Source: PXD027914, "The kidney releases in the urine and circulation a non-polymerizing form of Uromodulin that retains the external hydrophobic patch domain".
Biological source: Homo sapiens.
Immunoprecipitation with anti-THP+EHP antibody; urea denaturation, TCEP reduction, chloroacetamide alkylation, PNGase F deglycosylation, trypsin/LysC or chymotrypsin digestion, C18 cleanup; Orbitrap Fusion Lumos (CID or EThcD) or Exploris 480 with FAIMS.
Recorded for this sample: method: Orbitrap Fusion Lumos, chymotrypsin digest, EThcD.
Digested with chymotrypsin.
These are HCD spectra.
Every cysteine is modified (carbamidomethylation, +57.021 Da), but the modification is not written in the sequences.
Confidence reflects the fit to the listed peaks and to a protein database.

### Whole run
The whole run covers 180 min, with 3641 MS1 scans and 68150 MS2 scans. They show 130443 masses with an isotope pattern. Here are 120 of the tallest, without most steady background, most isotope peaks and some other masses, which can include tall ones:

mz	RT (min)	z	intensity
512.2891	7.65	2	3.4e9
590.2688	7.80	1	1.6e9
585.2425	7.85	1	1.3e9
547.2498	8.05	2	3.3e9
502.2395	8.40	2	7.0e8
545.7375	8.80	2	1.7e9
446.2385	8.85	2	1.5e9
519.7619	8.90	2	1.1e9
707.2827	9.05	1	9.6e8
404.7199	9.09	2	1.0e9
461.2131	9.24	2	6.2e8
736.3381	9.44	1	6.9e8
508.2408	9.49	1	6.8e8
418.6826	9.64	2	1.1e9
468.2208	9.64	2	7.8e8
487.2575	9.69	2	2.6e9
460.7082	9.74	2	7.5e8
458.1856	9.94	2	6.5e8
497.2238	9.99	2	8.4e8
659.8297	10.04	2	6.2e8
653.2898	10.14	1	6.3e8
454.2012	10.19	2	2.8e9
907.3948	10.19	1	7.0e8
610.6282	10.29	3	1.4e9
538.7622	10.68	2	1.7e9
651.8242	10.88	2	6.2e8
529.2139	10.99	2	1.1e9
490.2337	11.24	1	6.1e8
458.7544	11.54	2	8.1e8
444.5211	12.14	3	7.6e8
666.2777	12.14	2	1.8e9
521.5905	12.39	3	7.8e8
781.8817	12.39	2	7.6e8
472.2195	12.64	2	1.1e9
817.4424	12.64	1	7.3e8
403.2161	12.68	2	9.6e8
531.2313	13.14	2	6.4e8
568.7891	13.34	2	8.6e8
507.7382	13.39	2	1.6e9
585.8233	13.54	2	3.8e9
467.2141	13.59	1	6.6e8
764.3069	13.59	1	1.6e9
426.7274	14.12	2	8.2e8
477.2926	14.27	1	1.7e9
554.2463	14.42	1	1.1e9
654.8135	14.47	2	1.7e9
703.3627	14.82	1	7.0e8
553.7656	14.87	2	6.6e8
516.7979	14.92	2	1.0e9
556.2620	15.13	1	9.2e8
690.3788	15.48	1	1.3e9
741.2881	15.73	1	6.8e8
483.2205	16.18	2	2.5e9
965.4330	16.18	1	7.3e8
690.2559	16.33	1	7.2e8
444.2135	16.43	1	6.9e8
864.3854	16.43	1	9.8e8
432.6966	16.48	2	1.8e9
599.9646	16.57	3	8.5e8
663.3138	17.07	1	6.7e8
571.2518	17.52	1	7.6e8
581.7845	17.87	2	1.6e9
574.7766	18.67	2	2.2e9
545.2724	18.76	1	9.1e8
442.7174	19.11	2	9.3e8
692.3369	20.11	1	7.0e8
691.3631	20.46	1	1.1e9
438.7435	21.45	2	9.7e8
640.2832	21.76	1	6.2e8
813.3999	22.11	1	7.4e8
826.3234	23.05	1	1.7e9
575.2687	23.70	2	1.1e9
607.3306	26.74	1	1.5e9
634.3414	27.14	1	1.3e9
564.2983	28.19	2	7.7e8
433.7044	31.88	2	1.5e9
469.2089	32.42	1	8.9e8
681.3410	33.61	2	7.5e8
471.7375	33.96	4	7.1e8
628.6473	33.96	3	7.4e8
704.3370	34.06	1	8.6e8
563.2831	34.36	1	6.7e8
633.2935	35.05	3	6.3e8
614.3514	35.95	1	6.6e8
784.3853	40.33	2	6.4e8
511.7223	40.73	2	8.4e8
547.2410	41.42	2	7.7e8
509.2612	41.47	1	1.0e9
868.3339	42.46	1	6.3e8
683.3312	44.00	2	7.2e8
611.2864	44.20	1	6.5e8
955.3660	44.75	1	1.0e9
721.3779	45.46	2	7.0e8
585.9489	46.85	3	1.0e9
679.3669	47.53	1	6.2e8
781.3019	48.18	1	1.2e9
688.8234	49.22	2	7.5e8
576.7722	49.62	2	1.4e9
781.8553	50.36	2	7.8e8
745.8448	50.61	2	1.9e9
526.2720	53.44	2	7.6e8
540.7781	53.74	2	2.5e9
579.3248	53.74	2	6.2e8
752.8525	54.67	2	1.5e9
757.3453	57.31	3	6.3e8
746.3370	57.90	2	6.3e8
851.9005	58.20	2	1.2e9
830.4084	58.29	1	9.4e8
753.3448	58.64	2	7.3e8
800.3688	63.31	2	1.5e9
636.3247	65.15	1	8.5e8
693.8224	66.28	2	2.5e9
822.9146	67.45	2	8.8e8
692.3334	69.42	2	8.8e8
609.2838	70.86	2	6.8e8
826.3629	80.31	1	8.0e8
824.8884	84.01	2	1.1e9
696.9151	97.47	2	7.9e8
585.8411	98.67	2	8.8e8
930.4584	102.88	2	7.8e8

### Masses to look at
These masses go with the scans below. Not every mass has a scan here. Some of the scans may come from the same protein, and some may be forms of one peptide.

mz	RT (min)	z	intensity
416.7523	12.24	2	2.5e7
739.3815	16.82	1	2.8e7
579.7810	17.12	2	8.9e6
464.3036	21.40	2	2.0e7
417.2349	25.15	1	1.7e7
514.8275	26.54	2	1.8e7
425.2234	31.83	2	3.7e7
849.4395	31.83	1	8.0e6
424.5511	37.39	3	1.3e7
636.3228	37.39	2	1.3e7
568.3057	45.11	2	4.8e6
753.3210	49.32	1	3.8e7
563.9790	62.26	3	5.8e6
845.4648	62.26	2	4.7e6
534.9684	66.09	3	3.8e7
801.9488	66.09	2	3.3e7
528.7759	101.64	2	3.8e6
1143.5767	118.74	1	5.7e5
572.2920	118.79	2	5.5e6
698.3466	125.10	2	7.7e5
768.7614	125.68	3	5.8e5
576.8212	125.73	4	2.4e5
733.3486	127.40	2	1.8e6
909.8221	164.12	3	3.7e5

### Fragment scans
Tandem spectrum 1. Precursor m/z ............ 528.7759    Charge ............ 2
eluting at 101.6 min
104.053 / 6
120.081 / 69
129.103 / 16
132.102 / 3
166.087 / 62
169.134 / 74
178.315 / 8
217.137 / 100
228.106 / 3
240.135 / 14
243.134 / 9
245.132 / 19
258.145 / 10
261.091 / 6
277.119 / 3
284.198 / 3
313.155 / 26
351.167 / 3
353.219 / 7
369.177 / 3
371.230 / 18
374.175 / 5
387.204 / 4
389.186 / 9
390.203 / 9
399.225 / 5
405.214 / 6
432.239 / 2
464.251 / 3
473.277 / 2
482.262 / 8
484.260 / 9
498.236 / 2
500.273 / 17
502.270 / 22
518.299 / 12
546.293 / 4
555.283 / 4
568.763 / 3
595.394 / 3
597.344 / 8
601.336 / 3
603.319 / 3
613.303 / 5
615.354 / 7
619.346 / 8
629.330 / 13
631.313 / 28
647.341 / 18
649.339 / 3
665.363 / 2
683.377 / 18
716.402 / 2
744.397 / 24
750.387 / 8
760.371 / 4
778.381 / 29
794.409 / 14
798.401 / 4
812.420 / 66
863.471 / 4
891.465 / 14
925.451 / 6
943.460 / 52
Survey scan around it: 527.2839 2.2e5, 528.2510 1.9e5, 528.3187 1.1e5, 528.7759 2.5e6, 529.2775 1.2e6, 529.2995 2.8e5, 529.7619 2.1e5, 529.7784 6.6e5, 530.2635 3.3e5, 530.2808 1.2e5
Peak identities: 104.053 -> M immonium | 120.081 -> F immonium | 166.087 -> y1 | 217.137 -> a2 | 240.135 -> int. EK-H2O | 243.134 -> int. LE | 245.132 -> b2 | 258.145 -> int. EK | 261.091 -> int. ME | 277.119 -> int. EF | 313.155 -> y2 | 353.219 -> int. EKL-H2O | 371.230 -> int. EKL | 374.175 -> b3 | 389.186 -> int. MEK | 390.203 -> int. LEF | 484.260 -> b4-H2O | 500.273 -> int. EKLE | 502.270 -> b4 | 518.299 -> int. KLEF | 555.283 -> y4 | 597.344 -> b5-H2O | 615.354 -> b5 | 665.363 -> y5-H2O | 683.377 -> y5 | 716.402 -> a6 | 744.397 -> b6 | 794.409 -> y6-H2O | 812.420 -> y6 | 863.471 -> a7 | 891.465 -> b7 | 925.451 -> y7-H2O | 943.460 -> y7
Possible identities:
1) IMEKLEFF (99%)
Protein: Plasma protease C1 inhibitor (SERPING1, P05155)

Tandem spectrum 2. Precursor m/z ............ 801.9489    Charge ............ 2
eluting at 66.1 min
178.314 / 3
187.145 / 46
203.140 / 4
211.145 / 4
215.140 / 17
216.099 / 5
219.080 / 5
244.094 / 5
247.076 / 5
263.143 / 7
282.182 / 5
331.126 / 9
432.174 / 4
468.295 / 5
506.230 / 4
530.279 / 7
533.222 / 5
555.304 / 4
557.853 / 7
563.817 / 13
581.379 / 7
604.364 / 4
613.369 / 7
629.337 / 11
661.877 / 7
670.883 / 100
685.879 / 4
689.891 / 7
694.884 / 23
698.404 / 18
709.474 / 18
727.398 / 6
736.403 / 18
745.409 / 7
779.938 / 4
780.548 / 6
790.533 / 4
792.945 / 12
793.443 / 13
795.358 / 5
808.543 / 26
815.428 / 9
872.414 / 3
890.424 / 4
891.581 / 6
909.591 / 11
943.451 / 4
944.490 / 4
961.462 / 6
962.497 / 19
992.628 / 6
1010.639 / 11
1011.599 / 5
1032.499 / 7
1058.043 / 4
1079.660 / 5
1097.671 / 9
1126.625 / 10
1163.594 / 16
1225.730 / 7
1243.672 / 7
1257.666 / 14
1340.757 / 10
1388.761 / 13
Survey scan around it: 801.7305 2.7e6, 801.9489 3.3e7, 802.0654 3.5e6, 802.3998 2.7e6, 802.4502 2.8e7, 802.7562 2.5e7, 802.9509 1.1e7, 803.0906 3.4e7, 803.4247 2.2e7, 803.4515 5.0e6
Peak identities: 187.145 -> a2 | 211.145 -> int. LP | 215.140 -> b2 | 216.099 -> int. SQ | 219.080 -> int. DM-CO | 244.094 -> int. QD | 247.076 -> int. DM | 263.143 -> y2 | 331.126 -> int. SQD | 432.174 -> int. TSQD | 468.295 -> b4 | 506.230 -> y4 | 581.379 -> b5 | 604.364 -> b11-H2O^2 | 613.369 -> b11^2 | 661.877 -> b12-H2O^2 | 670.883 -> b12^2 | 685.879 -> y12-H2O^2 | 694.884 -> y12^2 | 709.474 -> b6 | 727.398 -> b13-H2O^2 | 736.403 -> b13^2 | 780.548 -> a7 | 790.533 -> b7-H2O | 792.945 -> p-H2O^2 | 793.443 -> p-NH3^2 | 795.358 -> y7 | 808.543 -> b7 | 891.581 -> b8-H2O | 909.591 -> b8 | 992.628 -> b9-H2O | 1010.639 -> b9 | 1079.660 -> b10-H2O | 1097.671 -> b10 | 1225.730 -> b11 | 1340.757 -> b12 | 1388.761 -> y12
Possible identities:
1) TLPRIKVTTSQDML (99%)
Protein: Plasma protease C1 inhibitor (SERPING1, P05155)

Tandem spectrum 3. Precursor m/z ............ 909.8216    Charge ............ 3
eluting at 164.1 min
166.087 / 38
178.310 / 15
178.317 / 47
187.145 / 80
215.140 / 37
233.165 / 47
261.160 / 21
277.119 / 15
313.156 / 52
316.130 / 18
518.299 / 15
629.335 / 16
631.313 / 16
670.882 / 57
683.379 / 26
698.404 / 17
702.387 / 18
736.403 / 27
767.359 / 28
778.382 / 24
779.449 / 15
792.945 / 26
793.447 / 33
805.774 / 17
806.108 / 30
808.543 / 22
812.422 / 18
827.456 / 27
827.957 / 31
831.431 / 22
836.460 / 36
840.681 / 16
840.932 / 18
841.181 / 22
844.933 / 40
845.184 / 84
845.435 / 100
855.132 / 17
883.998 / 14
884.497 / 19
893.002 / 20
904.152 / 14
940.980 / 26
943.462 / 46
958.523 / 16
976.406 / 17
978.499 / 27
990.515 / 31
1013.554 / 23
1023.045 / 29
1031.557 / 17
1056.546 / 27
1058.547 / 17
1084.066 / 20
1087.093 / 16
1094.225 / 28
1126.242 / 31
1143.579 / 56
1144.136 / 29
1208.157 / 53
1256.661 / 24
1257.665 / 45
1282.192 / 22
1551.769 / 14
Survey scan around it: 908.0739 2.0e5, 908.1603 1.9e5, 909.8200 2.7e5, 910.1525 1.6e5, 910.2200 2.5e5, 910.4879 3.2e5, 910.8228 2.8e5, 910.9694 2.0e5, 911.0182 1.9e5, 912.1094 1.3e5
Relative to scan 2, this peptide measures about 1124.56 Da heavier. Shared peaks include scan 2's b2, b7, b12^2 and b13^2.
Peak identities: 166.087 -> y1 | 187.145 -> a2 | 215.140 -> b2 | 277.119 -> int. EF | 313.156 -> y2 | 518.299 -> int. KLEF | 670.882 -> b12^2 | 683.379 -> y5 | 736.403 -> b13^2 | 792.945 -> b14^2 | 793.447 -> b14^2 M+1 | 808.543 -> b7 | 812.422 -> y6 | 827.456 -> b15-H2O^2 | 827.957 -> b15-H2O^2 M+1 | 836.460 -> b15^2 | 883.998 -> b16-H2O^2 | 884.497 -> b16-NH3^2 | 893.002 -> b16^2 | 904.152 -> p-NH3^3 | 943.462 -> y7 | 958.523 -> b17^2 | 1023.045 -> b18^2 | 1056.546 -> y8 | 1087.093 -> b19^2 | 1143.579 -> y9 | 1208.157 -> b21^2 | 1256.661 -> y10
Possible identities:
1) TLPRIKVTTSQDMLSIMEKLEFF (99%)
Protein: Plasma protease C1 inhibitor (SERPING1, P05155)

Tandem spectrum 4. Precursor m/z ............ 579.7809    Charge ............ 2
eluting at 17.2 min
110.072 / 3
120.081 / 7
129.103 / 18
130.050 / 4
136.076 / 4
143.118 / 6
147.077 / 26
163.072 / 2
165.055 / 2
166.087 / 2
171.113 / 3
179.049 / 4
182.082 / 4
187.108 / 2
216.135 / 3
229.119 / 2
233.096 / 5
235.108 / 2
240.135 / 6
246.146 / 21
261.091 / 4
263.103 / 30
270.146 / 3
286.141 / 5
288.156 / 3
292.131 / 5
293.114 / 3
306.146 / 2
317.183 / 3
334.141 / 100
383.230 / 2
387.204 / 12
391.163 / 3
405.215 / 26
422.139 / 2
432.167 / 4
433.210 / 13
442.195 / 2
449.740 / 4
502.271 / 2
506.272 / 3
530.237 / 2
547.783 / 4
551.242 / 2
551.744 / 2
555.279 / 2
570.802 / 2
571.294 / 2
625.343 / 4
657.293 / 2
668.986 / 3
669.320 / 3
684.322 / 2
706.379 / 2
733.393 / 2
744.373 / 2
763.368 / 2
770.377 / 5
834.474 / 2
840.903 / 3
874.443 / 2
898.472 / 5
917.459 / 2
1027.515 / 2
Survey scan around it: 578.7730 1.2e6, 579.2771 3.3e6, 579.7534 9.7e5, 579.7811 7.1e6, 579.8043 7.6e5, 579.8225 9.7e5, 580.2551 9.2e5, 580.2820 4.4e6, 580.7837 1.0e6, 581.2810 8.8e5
Peak identities: 120.081 -> F immonium | 166.087 -> y1 | 233.096 -> a2 | 261.091 -> b2 | 449.740 -> y7^2 | 502.271 -> b4 | 547.783 -> p-CH4SO^2 | 657.293 -> y5 | 706.379 -> y6-CH4SO | 770.377 -> y6 | 834.474 -> y7-CH4SO | 898.472 -> y7 | 1027.515 -> y8
Possible identities:
1) MEKLEM[+15.9949]SKF (90%)
Protein: Plasma protease C1 inhibitor (SERPING1, P05155)

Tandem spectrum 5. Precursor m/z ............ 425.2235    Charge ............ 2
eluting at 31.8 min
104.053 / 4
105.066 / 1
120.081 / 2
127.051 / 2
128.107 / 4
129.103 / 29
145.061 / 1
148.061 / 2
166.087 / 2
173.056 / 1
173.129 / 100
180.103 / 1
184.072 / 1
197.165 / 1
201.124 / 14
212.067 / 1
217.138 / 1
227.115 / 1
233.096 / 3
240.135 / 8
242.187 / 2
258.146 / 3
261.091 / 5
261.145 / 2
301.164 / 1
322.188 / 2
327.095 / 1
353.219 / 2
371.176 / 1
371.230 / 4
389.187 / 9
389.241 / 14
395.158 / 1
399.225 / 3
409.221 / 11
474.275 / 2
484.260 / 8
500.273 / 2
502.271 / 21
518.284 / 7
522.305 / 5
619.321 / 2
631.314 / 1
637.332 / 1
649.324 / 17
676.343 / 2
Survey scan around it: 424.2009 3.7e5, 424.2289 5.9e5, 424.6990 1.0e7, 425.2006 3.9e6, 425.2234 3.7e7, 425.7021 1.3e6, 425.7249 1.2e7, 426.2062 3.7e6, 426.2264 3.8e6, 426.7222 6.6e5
Peak identities: 104.053 -> M immonium | 148.061 -> y1 | 173.129 -> a2 | 201.124 -> b2 | 233.096 -> int. ME-CO | 240.135 -> int. EK-H2O | 242.187 -> int. KL | 258.146 -> int. EK | 261.091 -> int. ME | 261.145 -> y2 | 371.176 -> int. MEK-H2O | 371.230 -> y3-H2O | 389.187 -> int. MEK | 389.241 -> y3 | 500.273 -> y4-H2O | 502.271 -> int. IMEK | 518.284 -> y4 | 631.314 -> y5-H2O | 649.324 -> y5
Possible identities:
1) SIMEKLE (99%)
Protein: Plasma protease C1 inhibitor (SERPING1, P05155)

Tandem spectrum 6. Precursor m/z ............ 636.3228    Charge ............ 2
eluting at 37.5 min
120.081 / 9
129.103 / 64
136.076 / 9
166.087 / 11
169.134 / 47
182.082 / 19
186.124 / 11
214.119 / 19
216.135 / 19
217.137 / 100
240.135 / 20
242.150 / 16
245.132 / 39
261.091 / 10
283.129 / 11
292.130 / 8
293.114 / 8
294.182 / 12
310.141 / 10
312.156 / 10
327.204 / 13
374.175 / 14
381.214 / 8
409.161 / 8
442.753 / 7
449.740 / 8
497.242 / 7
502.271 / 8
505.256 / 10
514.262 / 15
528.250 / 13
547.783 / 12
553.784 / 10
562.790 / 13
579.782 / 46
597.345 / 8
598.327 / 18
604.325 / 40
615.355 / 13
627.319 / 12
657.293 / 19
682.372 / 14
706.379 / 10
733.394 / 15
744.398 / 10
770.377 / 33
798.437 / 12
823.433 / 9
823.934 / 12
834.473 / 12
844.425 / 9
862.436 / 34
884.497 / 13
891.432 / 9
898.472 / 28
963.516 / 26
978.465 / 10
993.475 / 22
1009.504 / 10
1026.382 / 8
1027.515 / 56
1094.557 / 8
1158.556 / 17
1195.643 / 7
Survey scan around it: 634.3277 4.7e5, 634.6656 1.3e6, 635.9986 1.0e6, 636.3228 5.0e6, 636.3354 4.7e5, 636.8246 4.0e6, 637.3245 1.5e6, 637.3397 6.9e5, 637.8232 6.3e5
Against scan 4, this peptide measures about 113.08 Da heavier. Recurring here: that scan's y1, y5, y6, y7, y7^2 and y8. Shifted by that mass: that scan's b2 to 374.175 (b3 here), b4 to 615.355 (b5 here).
Peak identities: 120.081 -> F immonium | 166.087 -> y1 | 216.135 -> int. SK | 217.137 -> a2 | 245.132 -> b2 | 261.091 -> int. ME | 294.182 -> y2 | 374.175 -> b3 | 381.214 -> y3 | 449.740 -> y7^2 | 502.271 -> b4 | 505.256 -> y8-H2O^2 | 514.262 -> y8^2 | 528.250 -> y4 | 547.783 -> y9-CH4SO^2 | 553.784 -> b9^2 | 579.782 -> y9^2 | 597.345 -> b5-H2O | 598.327 -> b5-NH3 | 604.325 -> p-CH4SO^2 | 615.355 -> b5 | 627.319 -> p-H2O^2 | 657.293 -> y5 | 706.379 -> y6-CH4SO | 744.398 -> b6 | 770.377 -> y6 | 834.473 -> y7-CH4SO | 891.432 -> b7 | 898.472 -> y7 | 963.516 -> y8-CH4SO | 978.465 -> b8 | 1009.504 -> y8-H2O | 1027.515 -> y8 | 1094.557 -> y9-CH4SO | 1158.556 -> y9
Possible identities:
1) IMEKLEM[+15.9949]SKF (99%)
Protein: Plasma protease C1 inhibitor (SERPING1, P05155)

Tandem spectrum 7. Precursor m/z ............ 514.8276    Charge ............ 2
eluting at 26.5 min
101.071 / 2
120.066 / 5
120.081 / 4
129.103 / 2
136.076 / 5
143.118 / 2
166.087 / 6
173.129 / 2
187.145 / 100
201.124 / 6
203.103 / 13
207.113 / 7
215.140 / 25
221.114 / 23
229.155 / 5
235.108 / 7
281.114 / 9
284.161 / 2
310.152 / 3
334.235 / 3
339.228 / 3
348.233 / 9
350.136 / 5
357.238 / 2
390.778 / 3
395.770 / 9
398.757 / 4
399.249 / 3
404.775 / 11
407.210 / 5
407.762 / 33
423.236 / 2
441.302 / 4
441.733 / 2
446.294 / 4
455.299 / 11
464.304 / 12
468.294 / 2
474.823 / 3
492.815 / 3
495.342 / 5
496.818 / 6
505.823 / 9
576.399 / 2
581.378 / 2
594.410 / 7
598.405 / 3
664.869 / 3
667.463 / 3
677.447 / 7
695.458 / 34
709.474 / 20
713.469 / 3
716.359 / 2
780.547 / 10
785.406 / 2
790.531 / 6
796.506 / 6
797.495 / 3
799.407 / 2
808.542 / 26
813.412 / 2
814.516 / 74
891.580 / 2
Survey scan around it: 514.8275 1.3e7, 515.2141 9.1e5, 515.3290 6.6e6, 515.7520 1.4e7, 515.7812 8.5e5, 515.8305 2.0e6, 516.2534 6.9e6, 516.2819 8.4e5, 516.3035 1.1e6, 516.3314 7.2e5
Against scan 2, the neutral mass is about 574.24 Da lighter. Recurring here: scan 2's b2, b4, b5, b6 and b7. Shifted by that mass, divided by the ion's charge: that scan's y7 to 221.114 (y2 here), y12 to 814.516 (y7 here), y12^2 to 407.762 (y7^2 here).
Peak identities: 120.066 -> y1 | 173.129 -> int. VT-CO | 187.145 -> a2 | 201.124 -> int. VT | 203.103 -> y2-H2O | 215.140 -> b2 | 221.114 -> y2 | 395.770 -> b7-H2O^2 | 398.757 -> y7-H2O^2 | 399.249 -> y7-NH3^2 | 404.775 -> b7^2 | 407.762 -> y7^2 | 446.294 -> b8-H2O^2 | 455.299 -> b8^2 | 464.304 -> y8^2 | 468.294 -> b4 | 495.342 -> int. PRIK | 505.823 -> p-H2O^2 | 581.378 -> b5 | 594.410 -> int. PRIKV | 695.458 -> int. PRIKVT | 709.474 -> b6 | 780.547 -> a7 | 790.531 -> b7-H2O | 796.506 -> y7-H2O | 797.495 -> y7-NH3 | 808.542 -> b7 | 814.516 -> y7 | 891.580 -> b8-H2O
Possible identities:
1) TLPRIKVTT (99%)
Protein: Plasma protease C1 inhibitor (SERPING1, P05155)

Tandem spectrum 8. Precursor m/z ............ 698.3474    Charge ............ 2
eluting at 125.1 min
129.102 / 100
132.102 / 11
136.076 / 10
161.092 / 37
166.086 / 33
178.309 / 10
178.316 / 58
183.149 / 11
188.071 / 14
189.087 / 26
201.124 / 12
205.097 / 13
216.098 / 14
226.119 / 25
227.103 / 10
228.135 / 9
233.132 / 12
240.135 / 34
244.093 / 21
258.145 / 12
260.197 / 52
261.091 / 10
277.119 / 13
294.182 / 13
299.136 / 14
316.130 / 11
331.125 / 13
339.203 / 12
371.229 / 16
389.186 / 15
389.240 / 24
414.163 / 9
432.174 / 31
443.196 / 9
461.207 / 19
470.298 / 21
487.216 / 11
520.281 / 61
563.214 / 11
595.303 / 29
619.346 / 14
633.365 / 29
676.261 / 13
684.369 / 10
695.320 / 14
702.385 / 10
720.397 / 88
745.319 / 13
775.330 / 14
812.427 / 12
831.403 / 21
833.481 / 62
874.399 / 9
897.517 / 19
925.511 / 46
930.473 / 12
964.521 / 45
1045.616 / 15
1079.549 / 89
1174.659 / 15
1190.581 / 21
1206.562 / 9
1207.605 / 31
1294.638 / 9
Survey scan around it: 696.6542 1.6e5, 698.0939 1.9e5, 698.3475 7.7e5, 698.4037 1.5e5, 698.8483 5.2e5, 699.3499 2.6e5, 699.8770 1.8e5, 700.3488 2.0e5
Peak identities: 132.102 -> y1 | 161.092 -> a2 | 189.087 -> b2 | 201.124 -> int. LS | 216.098 -> int. SQ | 240.135 -> int. EK-H2O | 244.093 -> int. QD | 258.145 -> int. EK | 260.197 -> y2 | 261.091 -> int. ME | 299.136 -> b3-H2O | 331.125 -> int. SQD | 371.229 -> y3-H2O | 389.186 -> int. MEK | 389.240 -> y3 | 414.163 -> b4-H2O | 432.174 -> b4 | 461.207 -> int. SIME | 520.281 -> y4 | 563.214 -> b5 | 595.303 -> y10-H2O^2 | 633.365 -> y5 | 702.385 -> y6-H2O | 720.397 -> y6 | 745.319 -> b7-H2O | 833.481 -> y7 | 964.521 -> y8 | 1079.549 -> y9 | 1190.581 -> y10-NH3 | 1207.605 -> y10 | 1294.638 -> y11
Possible identities:
1) TSQDMLSIMEKL (99%)
Protein: Plasma protease C1 inhibitor (SERPING1, P05155)

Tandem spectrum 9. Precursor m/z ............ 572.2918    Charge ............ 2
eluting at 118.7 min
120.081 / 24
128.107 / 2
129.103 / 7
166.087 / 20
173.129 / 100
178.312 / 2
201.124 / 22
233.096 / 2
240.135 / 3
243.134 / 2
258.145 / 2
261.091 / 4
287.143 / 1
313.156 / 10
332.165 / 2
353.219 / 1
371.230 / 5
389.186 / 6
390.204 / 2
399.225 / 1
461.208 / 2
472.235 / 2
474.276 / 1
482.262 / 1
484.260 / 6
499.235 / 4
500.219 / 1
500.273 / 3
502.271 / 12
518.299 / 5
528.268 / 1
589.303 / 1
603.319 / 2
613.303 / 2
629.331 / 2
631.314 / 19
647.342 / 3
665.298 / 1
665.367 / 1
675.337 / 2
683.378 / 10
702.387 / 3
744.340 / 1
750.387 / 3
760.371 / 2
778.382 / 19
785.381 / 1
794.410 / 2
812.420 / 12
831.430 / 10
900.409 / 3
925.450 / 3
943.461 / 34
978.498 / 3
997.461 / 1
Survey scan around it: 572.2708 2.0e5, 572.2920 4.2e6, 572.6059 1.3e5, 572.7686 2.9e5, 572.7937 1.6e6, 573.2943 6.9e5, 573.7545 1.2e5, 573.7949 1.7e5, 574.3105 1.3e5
Compared with scan 1, the neutral mass is about 87.03 Da heavier. The peaks in common include that scan's y1, y2, y5, y6 and y7. Moved by the same mass: scan 1's b2 to 332.165 (b3 here), b3 to 461.208 (b4 here), b4 to 589.303 (b5 here), b5 to 702.387 (b6 here), b6 to 831.430 (b7 here).
Peak identities: 120.081 -> F immonium | 166.087 -> y1 | 173.129 -> a2 | 201.124 -> b2 | 233.096 -> int. ME-CO | 240.135 -> int. EK-H2O | 243.134 -> int. LE | 258.145 -> int. EK | 261.091 -> int. ME | 313.156 -> y2 | 332.165 -> b3 | 353.219 -> int. EKL-H2O | 371.230 -> int. EKL | 389.186 -> int. MEK | 390.204 -> int. LEF | 461.208 -> b4 | 472.235 -> y7^2 | 500.273 -> int. EKLE | 502.271 -> int. IMEK | 518.299 -> int. KLEF | 589.303 -> b5 | 665.367 -> y5-H2O | 683.378 -> y5 | 702.387 -> b6 | 794.410 -> y6-H2O | 812.420 -> y6 | 831.430 -> b7 | 925.450 -> y7-H2O | 943.461 -> y7 | 978.498 -> b8
Possible identities:
1) SIMEKLEFF (99%)
Protein: Plasma protease C1 inhibitor (SERPING1, P05155)

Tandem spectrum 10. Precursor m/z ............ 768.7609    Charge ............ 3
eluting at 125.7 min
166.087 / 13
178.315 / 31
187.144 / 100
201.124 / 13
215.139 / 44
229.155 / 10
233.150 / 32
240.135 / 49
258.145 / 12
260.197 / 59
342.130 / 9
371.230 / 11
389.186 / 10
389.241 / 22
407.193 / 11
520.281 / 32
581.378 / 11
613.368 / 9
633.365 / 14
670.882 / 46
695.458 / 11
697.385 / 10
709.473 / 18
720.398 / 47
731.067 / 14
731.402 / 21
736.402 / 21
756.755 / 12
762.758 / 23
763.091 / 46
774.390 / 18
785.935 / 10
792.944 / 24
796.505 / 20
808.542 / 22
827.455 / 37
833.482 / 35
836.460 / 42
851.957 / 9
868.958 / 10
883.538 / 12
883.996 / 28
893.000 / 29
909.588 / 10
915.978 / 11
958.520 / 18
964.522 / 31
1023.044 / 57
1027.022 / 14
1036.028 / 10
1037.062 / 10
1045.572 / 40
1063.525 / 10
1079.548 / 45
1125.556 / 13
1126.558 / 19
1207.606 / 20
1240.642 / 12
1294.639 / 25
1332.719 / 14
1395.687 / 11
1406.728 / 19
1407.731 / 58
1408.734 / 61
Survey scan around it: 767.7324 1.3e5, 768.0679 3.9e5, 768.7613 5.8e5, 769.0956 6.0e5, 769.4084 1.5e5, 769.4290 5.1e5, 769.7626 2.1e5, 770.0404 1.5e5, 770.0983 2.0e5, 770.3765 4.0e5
Compared with scan 3, this peptide measures about 423.18 Da lighter. Recurring here: scan 3's b7, b12^2, b13^2, b14^2, b15^2, b16^2, b17^2 and b18^2. Shifted by that mass: that scan's y5 to 260.197 (y2 here), y6 to 389.241 (y3 here), y7 to 520.281 (y4 here), y8 to 633.365 (y5 here), y9 to 720.398 (y6 here).
Peak identities: 187.144 -> a2 | 201.124 -> int. VT | 215.139 -> b2 | 240.135 -> int. EK-H2O | 258.145 -> int. EK | 260.197 -> y2 | 371.230 -> y3-H2O | 389.186 -> int. MEK | 389.241 -> y3 | 520.281 -> y4 | 581.378 -> b5 | 613.368 -> b11^2 | 633.365 -> y5 | 670.882 -> b12^2 | 695.458 -> int. PRIKVT | 697.385 -> y18^3 | 709.473 -> b6 | 720.398 -> y6 | 736.402 -> b13^2 | 762.758 -> p-H2O^3 | 763.091 -> p-NH3^3 | 792.944 -> b14^2 | 808.542 -> b7 | 827.455 -> b15-H2O^2 | 833.482 -> y7 | 836.460 -> b15^2 | 883.996 -> b16-H2O^2 | 893.000 -> b16^2 | 909.588 -> b8 | 958.520 -> b17^2 | 964.522 -> y8 | 1023.044 -> b18^2 | 1037.062 -> y18-NH3^2 | 1045.572 -> y18^2 | 1079.548 -> y9 | 1207.606 -> y10 | 1294.639 -> y11 | 1395.687 -> y12
Possible identities:
1) TLPRIKVTTSQDMLSIMEKL (99%)
Protein: Plasma protease C1 inhibitor (SERPING1, P05155)

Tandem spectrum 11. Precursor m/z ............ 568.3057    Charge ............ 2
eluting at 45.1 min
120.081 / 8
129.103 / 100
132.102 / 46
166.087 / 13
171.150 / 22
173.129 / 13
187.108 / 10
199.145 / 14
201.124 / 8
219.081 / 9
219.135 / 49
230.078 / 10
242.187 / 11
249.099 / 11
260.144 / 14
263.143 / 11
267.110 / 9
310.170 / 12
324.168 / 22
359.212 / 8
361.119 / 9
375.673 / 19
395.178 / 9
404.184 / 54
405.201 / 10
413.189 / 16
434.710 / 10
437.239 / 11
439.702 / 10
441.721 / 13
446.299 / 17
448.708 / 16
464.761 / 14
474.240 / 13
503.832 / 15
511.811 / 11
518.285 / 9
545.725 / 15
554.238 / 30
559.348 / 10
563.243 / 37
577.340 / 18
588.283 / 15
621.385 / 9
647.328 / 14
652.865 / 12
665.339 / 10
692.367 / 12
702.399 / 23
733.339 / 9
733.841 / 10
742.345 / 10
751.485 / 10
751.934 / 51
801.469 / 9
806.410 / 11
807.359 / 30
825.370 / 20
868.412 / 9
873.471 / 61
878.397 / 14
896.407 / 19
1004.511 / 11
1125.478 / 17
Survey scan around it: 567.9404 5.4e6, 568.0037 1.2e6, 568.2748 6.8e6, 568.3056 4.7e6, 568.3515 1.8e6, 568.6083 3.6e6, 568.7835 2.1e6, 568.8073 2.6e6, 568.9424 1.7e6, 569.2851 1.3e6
Peak identities: 132.102 -> y1 | 242.187 -> b2 | 263.143 -> y2 | 437.239 -> b8^2 | 873.471 -> b8 | 1004.511 -> b9
Possible identities:
1) IKVTTSQDML (50%)
Protein: Plasma protease C1 inhibitor (SERPING1, P05155), if the peptide is right

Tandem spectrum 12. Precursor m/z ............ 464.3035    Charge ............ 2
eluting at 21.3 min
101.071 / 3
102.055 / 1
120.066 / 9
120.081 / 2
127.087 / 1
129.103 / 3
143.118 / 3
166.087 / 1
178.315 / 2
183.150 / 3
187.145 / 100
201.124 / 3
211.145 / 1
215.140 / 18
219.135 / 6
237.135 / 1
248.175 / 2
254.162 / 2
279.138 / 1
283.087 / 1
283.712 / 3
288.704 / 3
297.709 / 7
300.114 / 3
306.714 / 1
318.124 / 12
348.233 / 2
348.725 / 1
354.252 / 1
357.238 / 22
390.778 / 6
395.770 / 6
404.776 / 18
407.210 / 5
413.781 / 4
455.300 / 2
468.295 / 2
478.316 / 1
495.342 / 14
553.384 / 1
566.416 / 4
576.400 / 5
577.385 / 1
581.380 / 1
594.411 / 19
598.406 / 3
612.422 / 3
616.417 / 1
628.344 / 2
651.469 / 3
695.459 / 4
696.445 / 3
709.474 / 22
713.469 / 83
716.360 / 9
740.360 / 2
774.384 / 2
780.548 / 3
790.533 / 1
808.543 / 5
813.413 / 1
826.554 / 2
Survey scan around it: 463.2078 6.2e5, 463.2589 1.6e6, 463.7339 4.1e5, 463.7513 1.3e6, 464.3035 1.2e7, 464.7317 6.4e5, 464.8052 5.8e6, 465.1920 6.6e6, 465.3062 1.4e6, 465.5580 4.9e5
Compared with scan 7, this peptide measures about 101.05 Da lighter. Shared peaks include that scan's b2, b4, b5, b6, b7, b7^2 and y1. Shifted by that mass, divided by the ion's charge: scan 7's y7 to 713.469 (y6 here), y7^2 to 357.238 (y6^2 here), y8^2 to 413.781 (y7^2 here).
Peak identities: 102.055 -> y1-H2O | 120.066 -> y1 | 183.150 -> int. LP-CO | 187.145 -> a2 | 201.124 -> y2-H2O | 211.145 -> int. LP | 215.140 -> b2 | 219.135 -> y2 | 254.162 -> int. PR | 348.233 -> y6-H2O^2 | 348.725 -> y6-NH3^2 | 357.238 -> y6^2 | 395.770 -> b7-H2O^2 | 404.776 -> b7^2 | 413.781 -> y7^2 | 455.300 -> p-H2O^2 | 468.295 -> b4 | 495.342 -> int. PRIK | 553.384 -> a5 | 581.380 -> b5 | 594.411 -> int. PRIKV | 598.406 -> y5-H2O | 616.417 -> y5 | 695.459 -> y6-H2O | 696.445 -> y6-NH3 | 709.474 -> b6 | 713.469 -> y6 | 780.548 -> a7 | 790.533 -> b7-H2O | 808.543 -> b7 | 826.554 -> y7
Possible identities:
1) TLPRIKVT (99%)
Protein: Plasma protease C1 inhibitor (SERPING1, P05155)

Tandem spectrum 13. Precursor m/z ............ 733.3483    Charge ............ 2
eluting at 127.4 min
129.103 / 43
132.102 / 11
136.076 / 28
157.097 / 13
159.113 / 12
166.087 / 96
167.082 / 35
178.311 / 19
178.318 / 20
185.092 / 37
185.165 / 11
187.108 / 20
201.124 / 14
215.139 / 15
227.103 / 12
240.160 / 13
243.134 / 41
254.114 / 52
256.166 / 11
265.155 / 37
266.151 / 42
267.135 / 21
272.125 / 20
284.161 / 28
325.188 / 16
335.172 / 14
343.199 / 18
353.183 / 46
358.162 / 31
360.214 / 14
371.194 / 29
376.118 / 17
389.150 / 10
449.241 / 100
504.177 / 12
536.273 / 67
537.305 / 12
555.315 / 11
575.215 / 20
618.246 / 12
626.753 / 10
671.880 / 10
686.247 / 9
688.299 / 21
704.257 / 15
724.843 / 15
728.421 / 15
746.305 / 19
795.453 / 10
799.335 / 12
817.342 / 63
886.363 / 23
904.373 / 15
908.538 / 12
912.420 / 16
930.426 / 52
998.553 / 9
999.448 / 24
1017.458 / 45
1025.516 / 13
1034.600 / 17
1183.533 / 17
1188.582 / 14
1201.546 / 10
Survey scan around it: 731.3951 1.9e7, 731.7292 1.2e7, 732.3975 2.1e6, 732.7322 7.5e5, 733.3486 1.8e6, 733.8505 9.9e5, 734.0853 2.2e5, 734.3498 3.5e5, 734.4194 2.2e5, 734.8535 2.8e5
Peak identities: 157.097 -> int. SP-CO | 159.113 -> int. SV-CO | 166.087 -> y1 | 167.082 -> int. SP-H2O | 185.092 -> int. SP | 187.108 -> int. SV | 201.124 -> int. LS | 215.139 -> a2 | 243.134 -> b2 | 254.114 -> int. SPS-H2O | 265.155 -> y2 | 266.151 -> int. PSV-H2O | 272.125 -> int. SPS | 284.161 -> int. PSV | 358.162 -> b3 | 371.194 -> int. SPSV | 376.118 -> int. EDM | 389.150 -> int. MEQ | 449.241 -> y4 | 504.177 -> int. DMEQ | 536.273 -> y5 | 618.246 -> b5 | 724.843 -> p-NH3^2 | 746.305 -> b6 | 799.335 -> b7-H2O | 817.342 -> b7 | 912.420 -> b8-H2O | 930.426 -> b8 | 999.448 -> b9-H2O | 1017.458 -> b9 | 1183.533 -> b11-H2O | 1201.546 -> b11
Possible identities:
1) LEDMEQALSPSVF (99%)
Protein: Plasma protease C1 inhibitor (SERPING1, P05155)

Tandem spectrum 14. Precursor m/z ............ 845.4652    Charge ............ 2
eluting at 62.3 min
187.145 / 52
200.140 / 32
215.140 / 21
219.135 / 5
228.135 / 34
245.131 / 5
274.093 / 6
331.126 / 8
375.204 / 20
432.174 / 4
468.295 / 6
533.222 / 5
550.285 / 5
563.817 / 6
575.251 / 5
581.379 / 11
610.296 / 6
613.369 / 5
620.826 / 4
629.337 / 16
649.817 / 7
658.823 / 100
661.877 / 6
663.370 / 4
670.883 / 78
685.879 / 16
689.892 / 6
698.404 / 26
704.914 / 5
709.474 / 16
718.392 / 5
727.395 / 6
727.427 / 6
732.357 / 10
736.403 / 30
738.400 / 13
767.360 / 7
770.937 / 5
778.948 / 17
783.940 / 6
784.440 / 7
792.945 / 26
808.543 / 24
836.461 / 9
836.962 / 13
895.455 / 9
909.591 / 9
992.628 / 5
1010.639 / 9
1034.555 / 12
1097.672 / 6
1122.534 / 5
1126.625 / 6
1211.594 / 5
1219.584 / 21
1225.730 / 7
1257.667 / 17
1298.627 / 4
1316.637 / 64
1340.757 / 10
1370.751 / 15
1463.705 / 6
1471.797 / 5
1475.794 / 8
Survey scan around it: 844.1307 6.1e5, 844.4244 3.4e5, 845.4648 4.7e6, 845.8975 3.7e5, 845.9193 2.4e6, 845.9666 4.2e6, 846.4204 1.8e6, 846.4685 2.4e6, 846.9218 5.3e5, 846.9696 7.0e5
Relative to scan 2, this peptide measures about 87.03 Da heavier. The peaks in common include that scan's b8, b9, b10, b11, b11^2, b12, b12^2 and b13^2. Shifted by that mass, divided by the ion's charge: that scan's y12 to 1475.794 (y13 here), y12^2 to 738.400 (y13^2 here).
Peak identities: 187.145 -> a2 | 215.140 -> b2 | 219.135 -> y2 | 245.131 -> int. ML | 331.126 -> int. SQD | 432.174 -> int. TSQD | 468.295 -> b4 | 575.251 -> y5-H2O | 581.379 -> b5 | 613.369 -> b11^2 | 661.877 -> b12-H2O^2 | 670.883 -> b12^2 | 709.474 -> b6 | 727.395 -> b13-H2O^2 | 736.403 -> b13^2 | 738.400 -> y13^2 | 783.940 -> b14-H2O^2 | 784.440 -> b14-NH3^2 | 792.945 -> b14^2 | 808.543 -> b7 | 836.461 -> p-H2O^2 | 836.962 -> p-NH3^2 | 909.591 -> b8 | 992.628 -> b9-H2O | 1010.639 -> b9 | 1097.672 -> b10 | 1225.730 -> b11 | 1340.757 -> b12 | 1471.797 -> b13 | 1475.794 -> y13
Possible identities:
1) TLPRIKVTTSQDMLS (99%)
Protein: Plasma protease C1 inhibitor (SERPING1, P05155)

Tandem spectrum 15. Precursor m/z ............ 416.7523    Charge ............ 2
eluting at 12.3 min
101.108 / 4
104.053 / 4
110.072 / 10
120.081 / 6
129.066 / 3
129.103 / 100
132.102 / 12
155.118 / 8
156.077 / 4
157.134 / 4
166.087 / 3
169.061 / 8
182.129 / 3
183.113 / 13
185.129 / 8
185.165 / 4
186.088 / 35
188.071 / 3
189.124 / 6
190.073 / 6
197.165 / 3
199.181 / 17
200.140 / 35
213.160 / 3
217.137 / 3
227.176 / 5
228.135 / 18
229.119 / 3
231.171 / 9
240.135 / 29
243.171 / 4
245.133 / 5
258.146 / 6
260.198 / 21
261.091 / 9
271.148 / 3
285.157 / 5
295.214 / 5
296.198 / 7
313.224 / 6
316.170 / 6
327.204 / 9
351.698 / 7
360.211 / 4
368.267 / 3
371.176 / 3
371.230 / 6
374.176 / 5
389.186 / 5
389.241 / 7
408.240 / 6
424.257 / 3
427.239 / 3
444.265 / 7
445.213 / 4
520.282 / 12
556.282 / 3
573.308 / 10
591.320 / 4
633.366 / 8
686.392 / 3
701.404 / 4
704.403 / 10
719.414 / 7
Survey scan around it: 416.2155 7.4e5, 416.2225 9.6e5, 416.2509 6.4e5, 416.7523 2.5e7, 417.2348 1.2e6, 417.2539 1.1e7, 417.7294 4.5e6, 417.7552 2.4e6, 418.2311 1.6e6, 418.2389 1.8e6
Peak identities: 101.108 -> a1 | 104.053 -> M immonium | 132.102 -> y1 | 182.129 -> b2-H2O | 183.113 -> b2-NH3 | 200.140 -> b2 | 243.171 -> y2-NH3 | 260.198 -> y2 | 295.214 -> b3-H2O | 296.198 -> b3-NH3 | 313.224 -> b3 | 316.170 -> int. AIM | 371.176 -> int. MEK-H2O | 371.230 -> y3-H2O | 374.176 -> int. IME | 389.186 -> int. MEK | 389.241 -> y3 | 408.240 -> p-NH3^2 | 427.239 -> b4-NH3 | 444.265 -> b4 | 445.213 -> int. AIME | 520.282 -> y4 | 556.282 -> b5-NH3 | 573.308 -> b5 | 633.366 -> y5 | 686.392 -> y6-H2O | 701.404 -> b6 | 704.403 -> y6
Possible identities:
1) KAIMEKL (99%)
Protein: Plasma protease C1 inhibitor (SERPING1, P05155)

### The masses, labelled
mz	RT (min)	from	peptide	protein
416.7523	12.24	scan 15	KAIMEKL	SERPING1
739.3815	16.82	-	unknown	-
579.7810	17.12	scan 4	MEKLEM[+15.9949]SKF	SERPING1
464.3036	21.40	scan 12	TLPRIKVT	SERPING1
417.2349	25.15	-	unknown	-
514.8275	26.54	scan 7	TLPRIKVTT	SERPING1
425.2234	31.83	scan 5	SIMEKLE	SERPING1
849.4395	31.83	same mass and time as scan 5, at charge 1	SIMEKLE	SERPING1
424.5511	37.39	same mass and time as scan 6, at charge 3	IMEKLEM[+15.9949]SKF	SERPING1
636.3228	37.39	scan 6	IMEKLEM[+15.9949]SKF	SERPING1
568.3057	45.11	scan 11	IKVTTSQDML (only a guess)	SERPING1, if the peptide is right
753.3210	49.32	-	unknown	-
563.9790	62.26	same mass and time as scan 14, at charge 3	TLPRIKVTTSQDMLS	SERPING1
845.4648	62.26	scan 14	TLPRIKVTTSQDMLS	SERPING1
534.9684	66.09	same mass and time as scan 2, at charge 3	TLPRIKVTTSQDML	SERPING1
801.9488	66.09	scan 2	TLPRIKVTTSQDML	SERPING1
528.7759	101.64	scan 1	IMEKLEFF	SERPING1
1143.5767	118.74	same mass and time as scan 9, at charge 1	SIMEKLEFF	SERPING1
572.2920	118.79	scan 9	SIMEKLEFF	SERPING1
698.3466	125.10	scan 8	TSQDMLSIMEKL	SERPING1
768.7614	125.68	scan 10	TLPRIKVTTSQDMLSIMEKL	SERPING1
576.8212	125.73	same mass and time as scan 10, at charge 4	TLPRIKVTTSQDMLSIMEKL	SERPING1
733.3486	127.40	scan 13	LEDMEQALSPSVF	SERPING1
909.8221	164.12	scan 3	TLPRIKVTTSQDMLSIMEKLEFF	SERPING1

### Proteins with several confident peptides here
- Scans 1, 2, 3, 4, 5, 6, 7, 8, 9, 10, 12, 13, 14 and 15: 14 peptides of Plasma protease C1 inhibitor (SERPING1, P05155). These scans cover residues 367-391 and 397-419 of its 500 residues. Scan 11 may belong here too.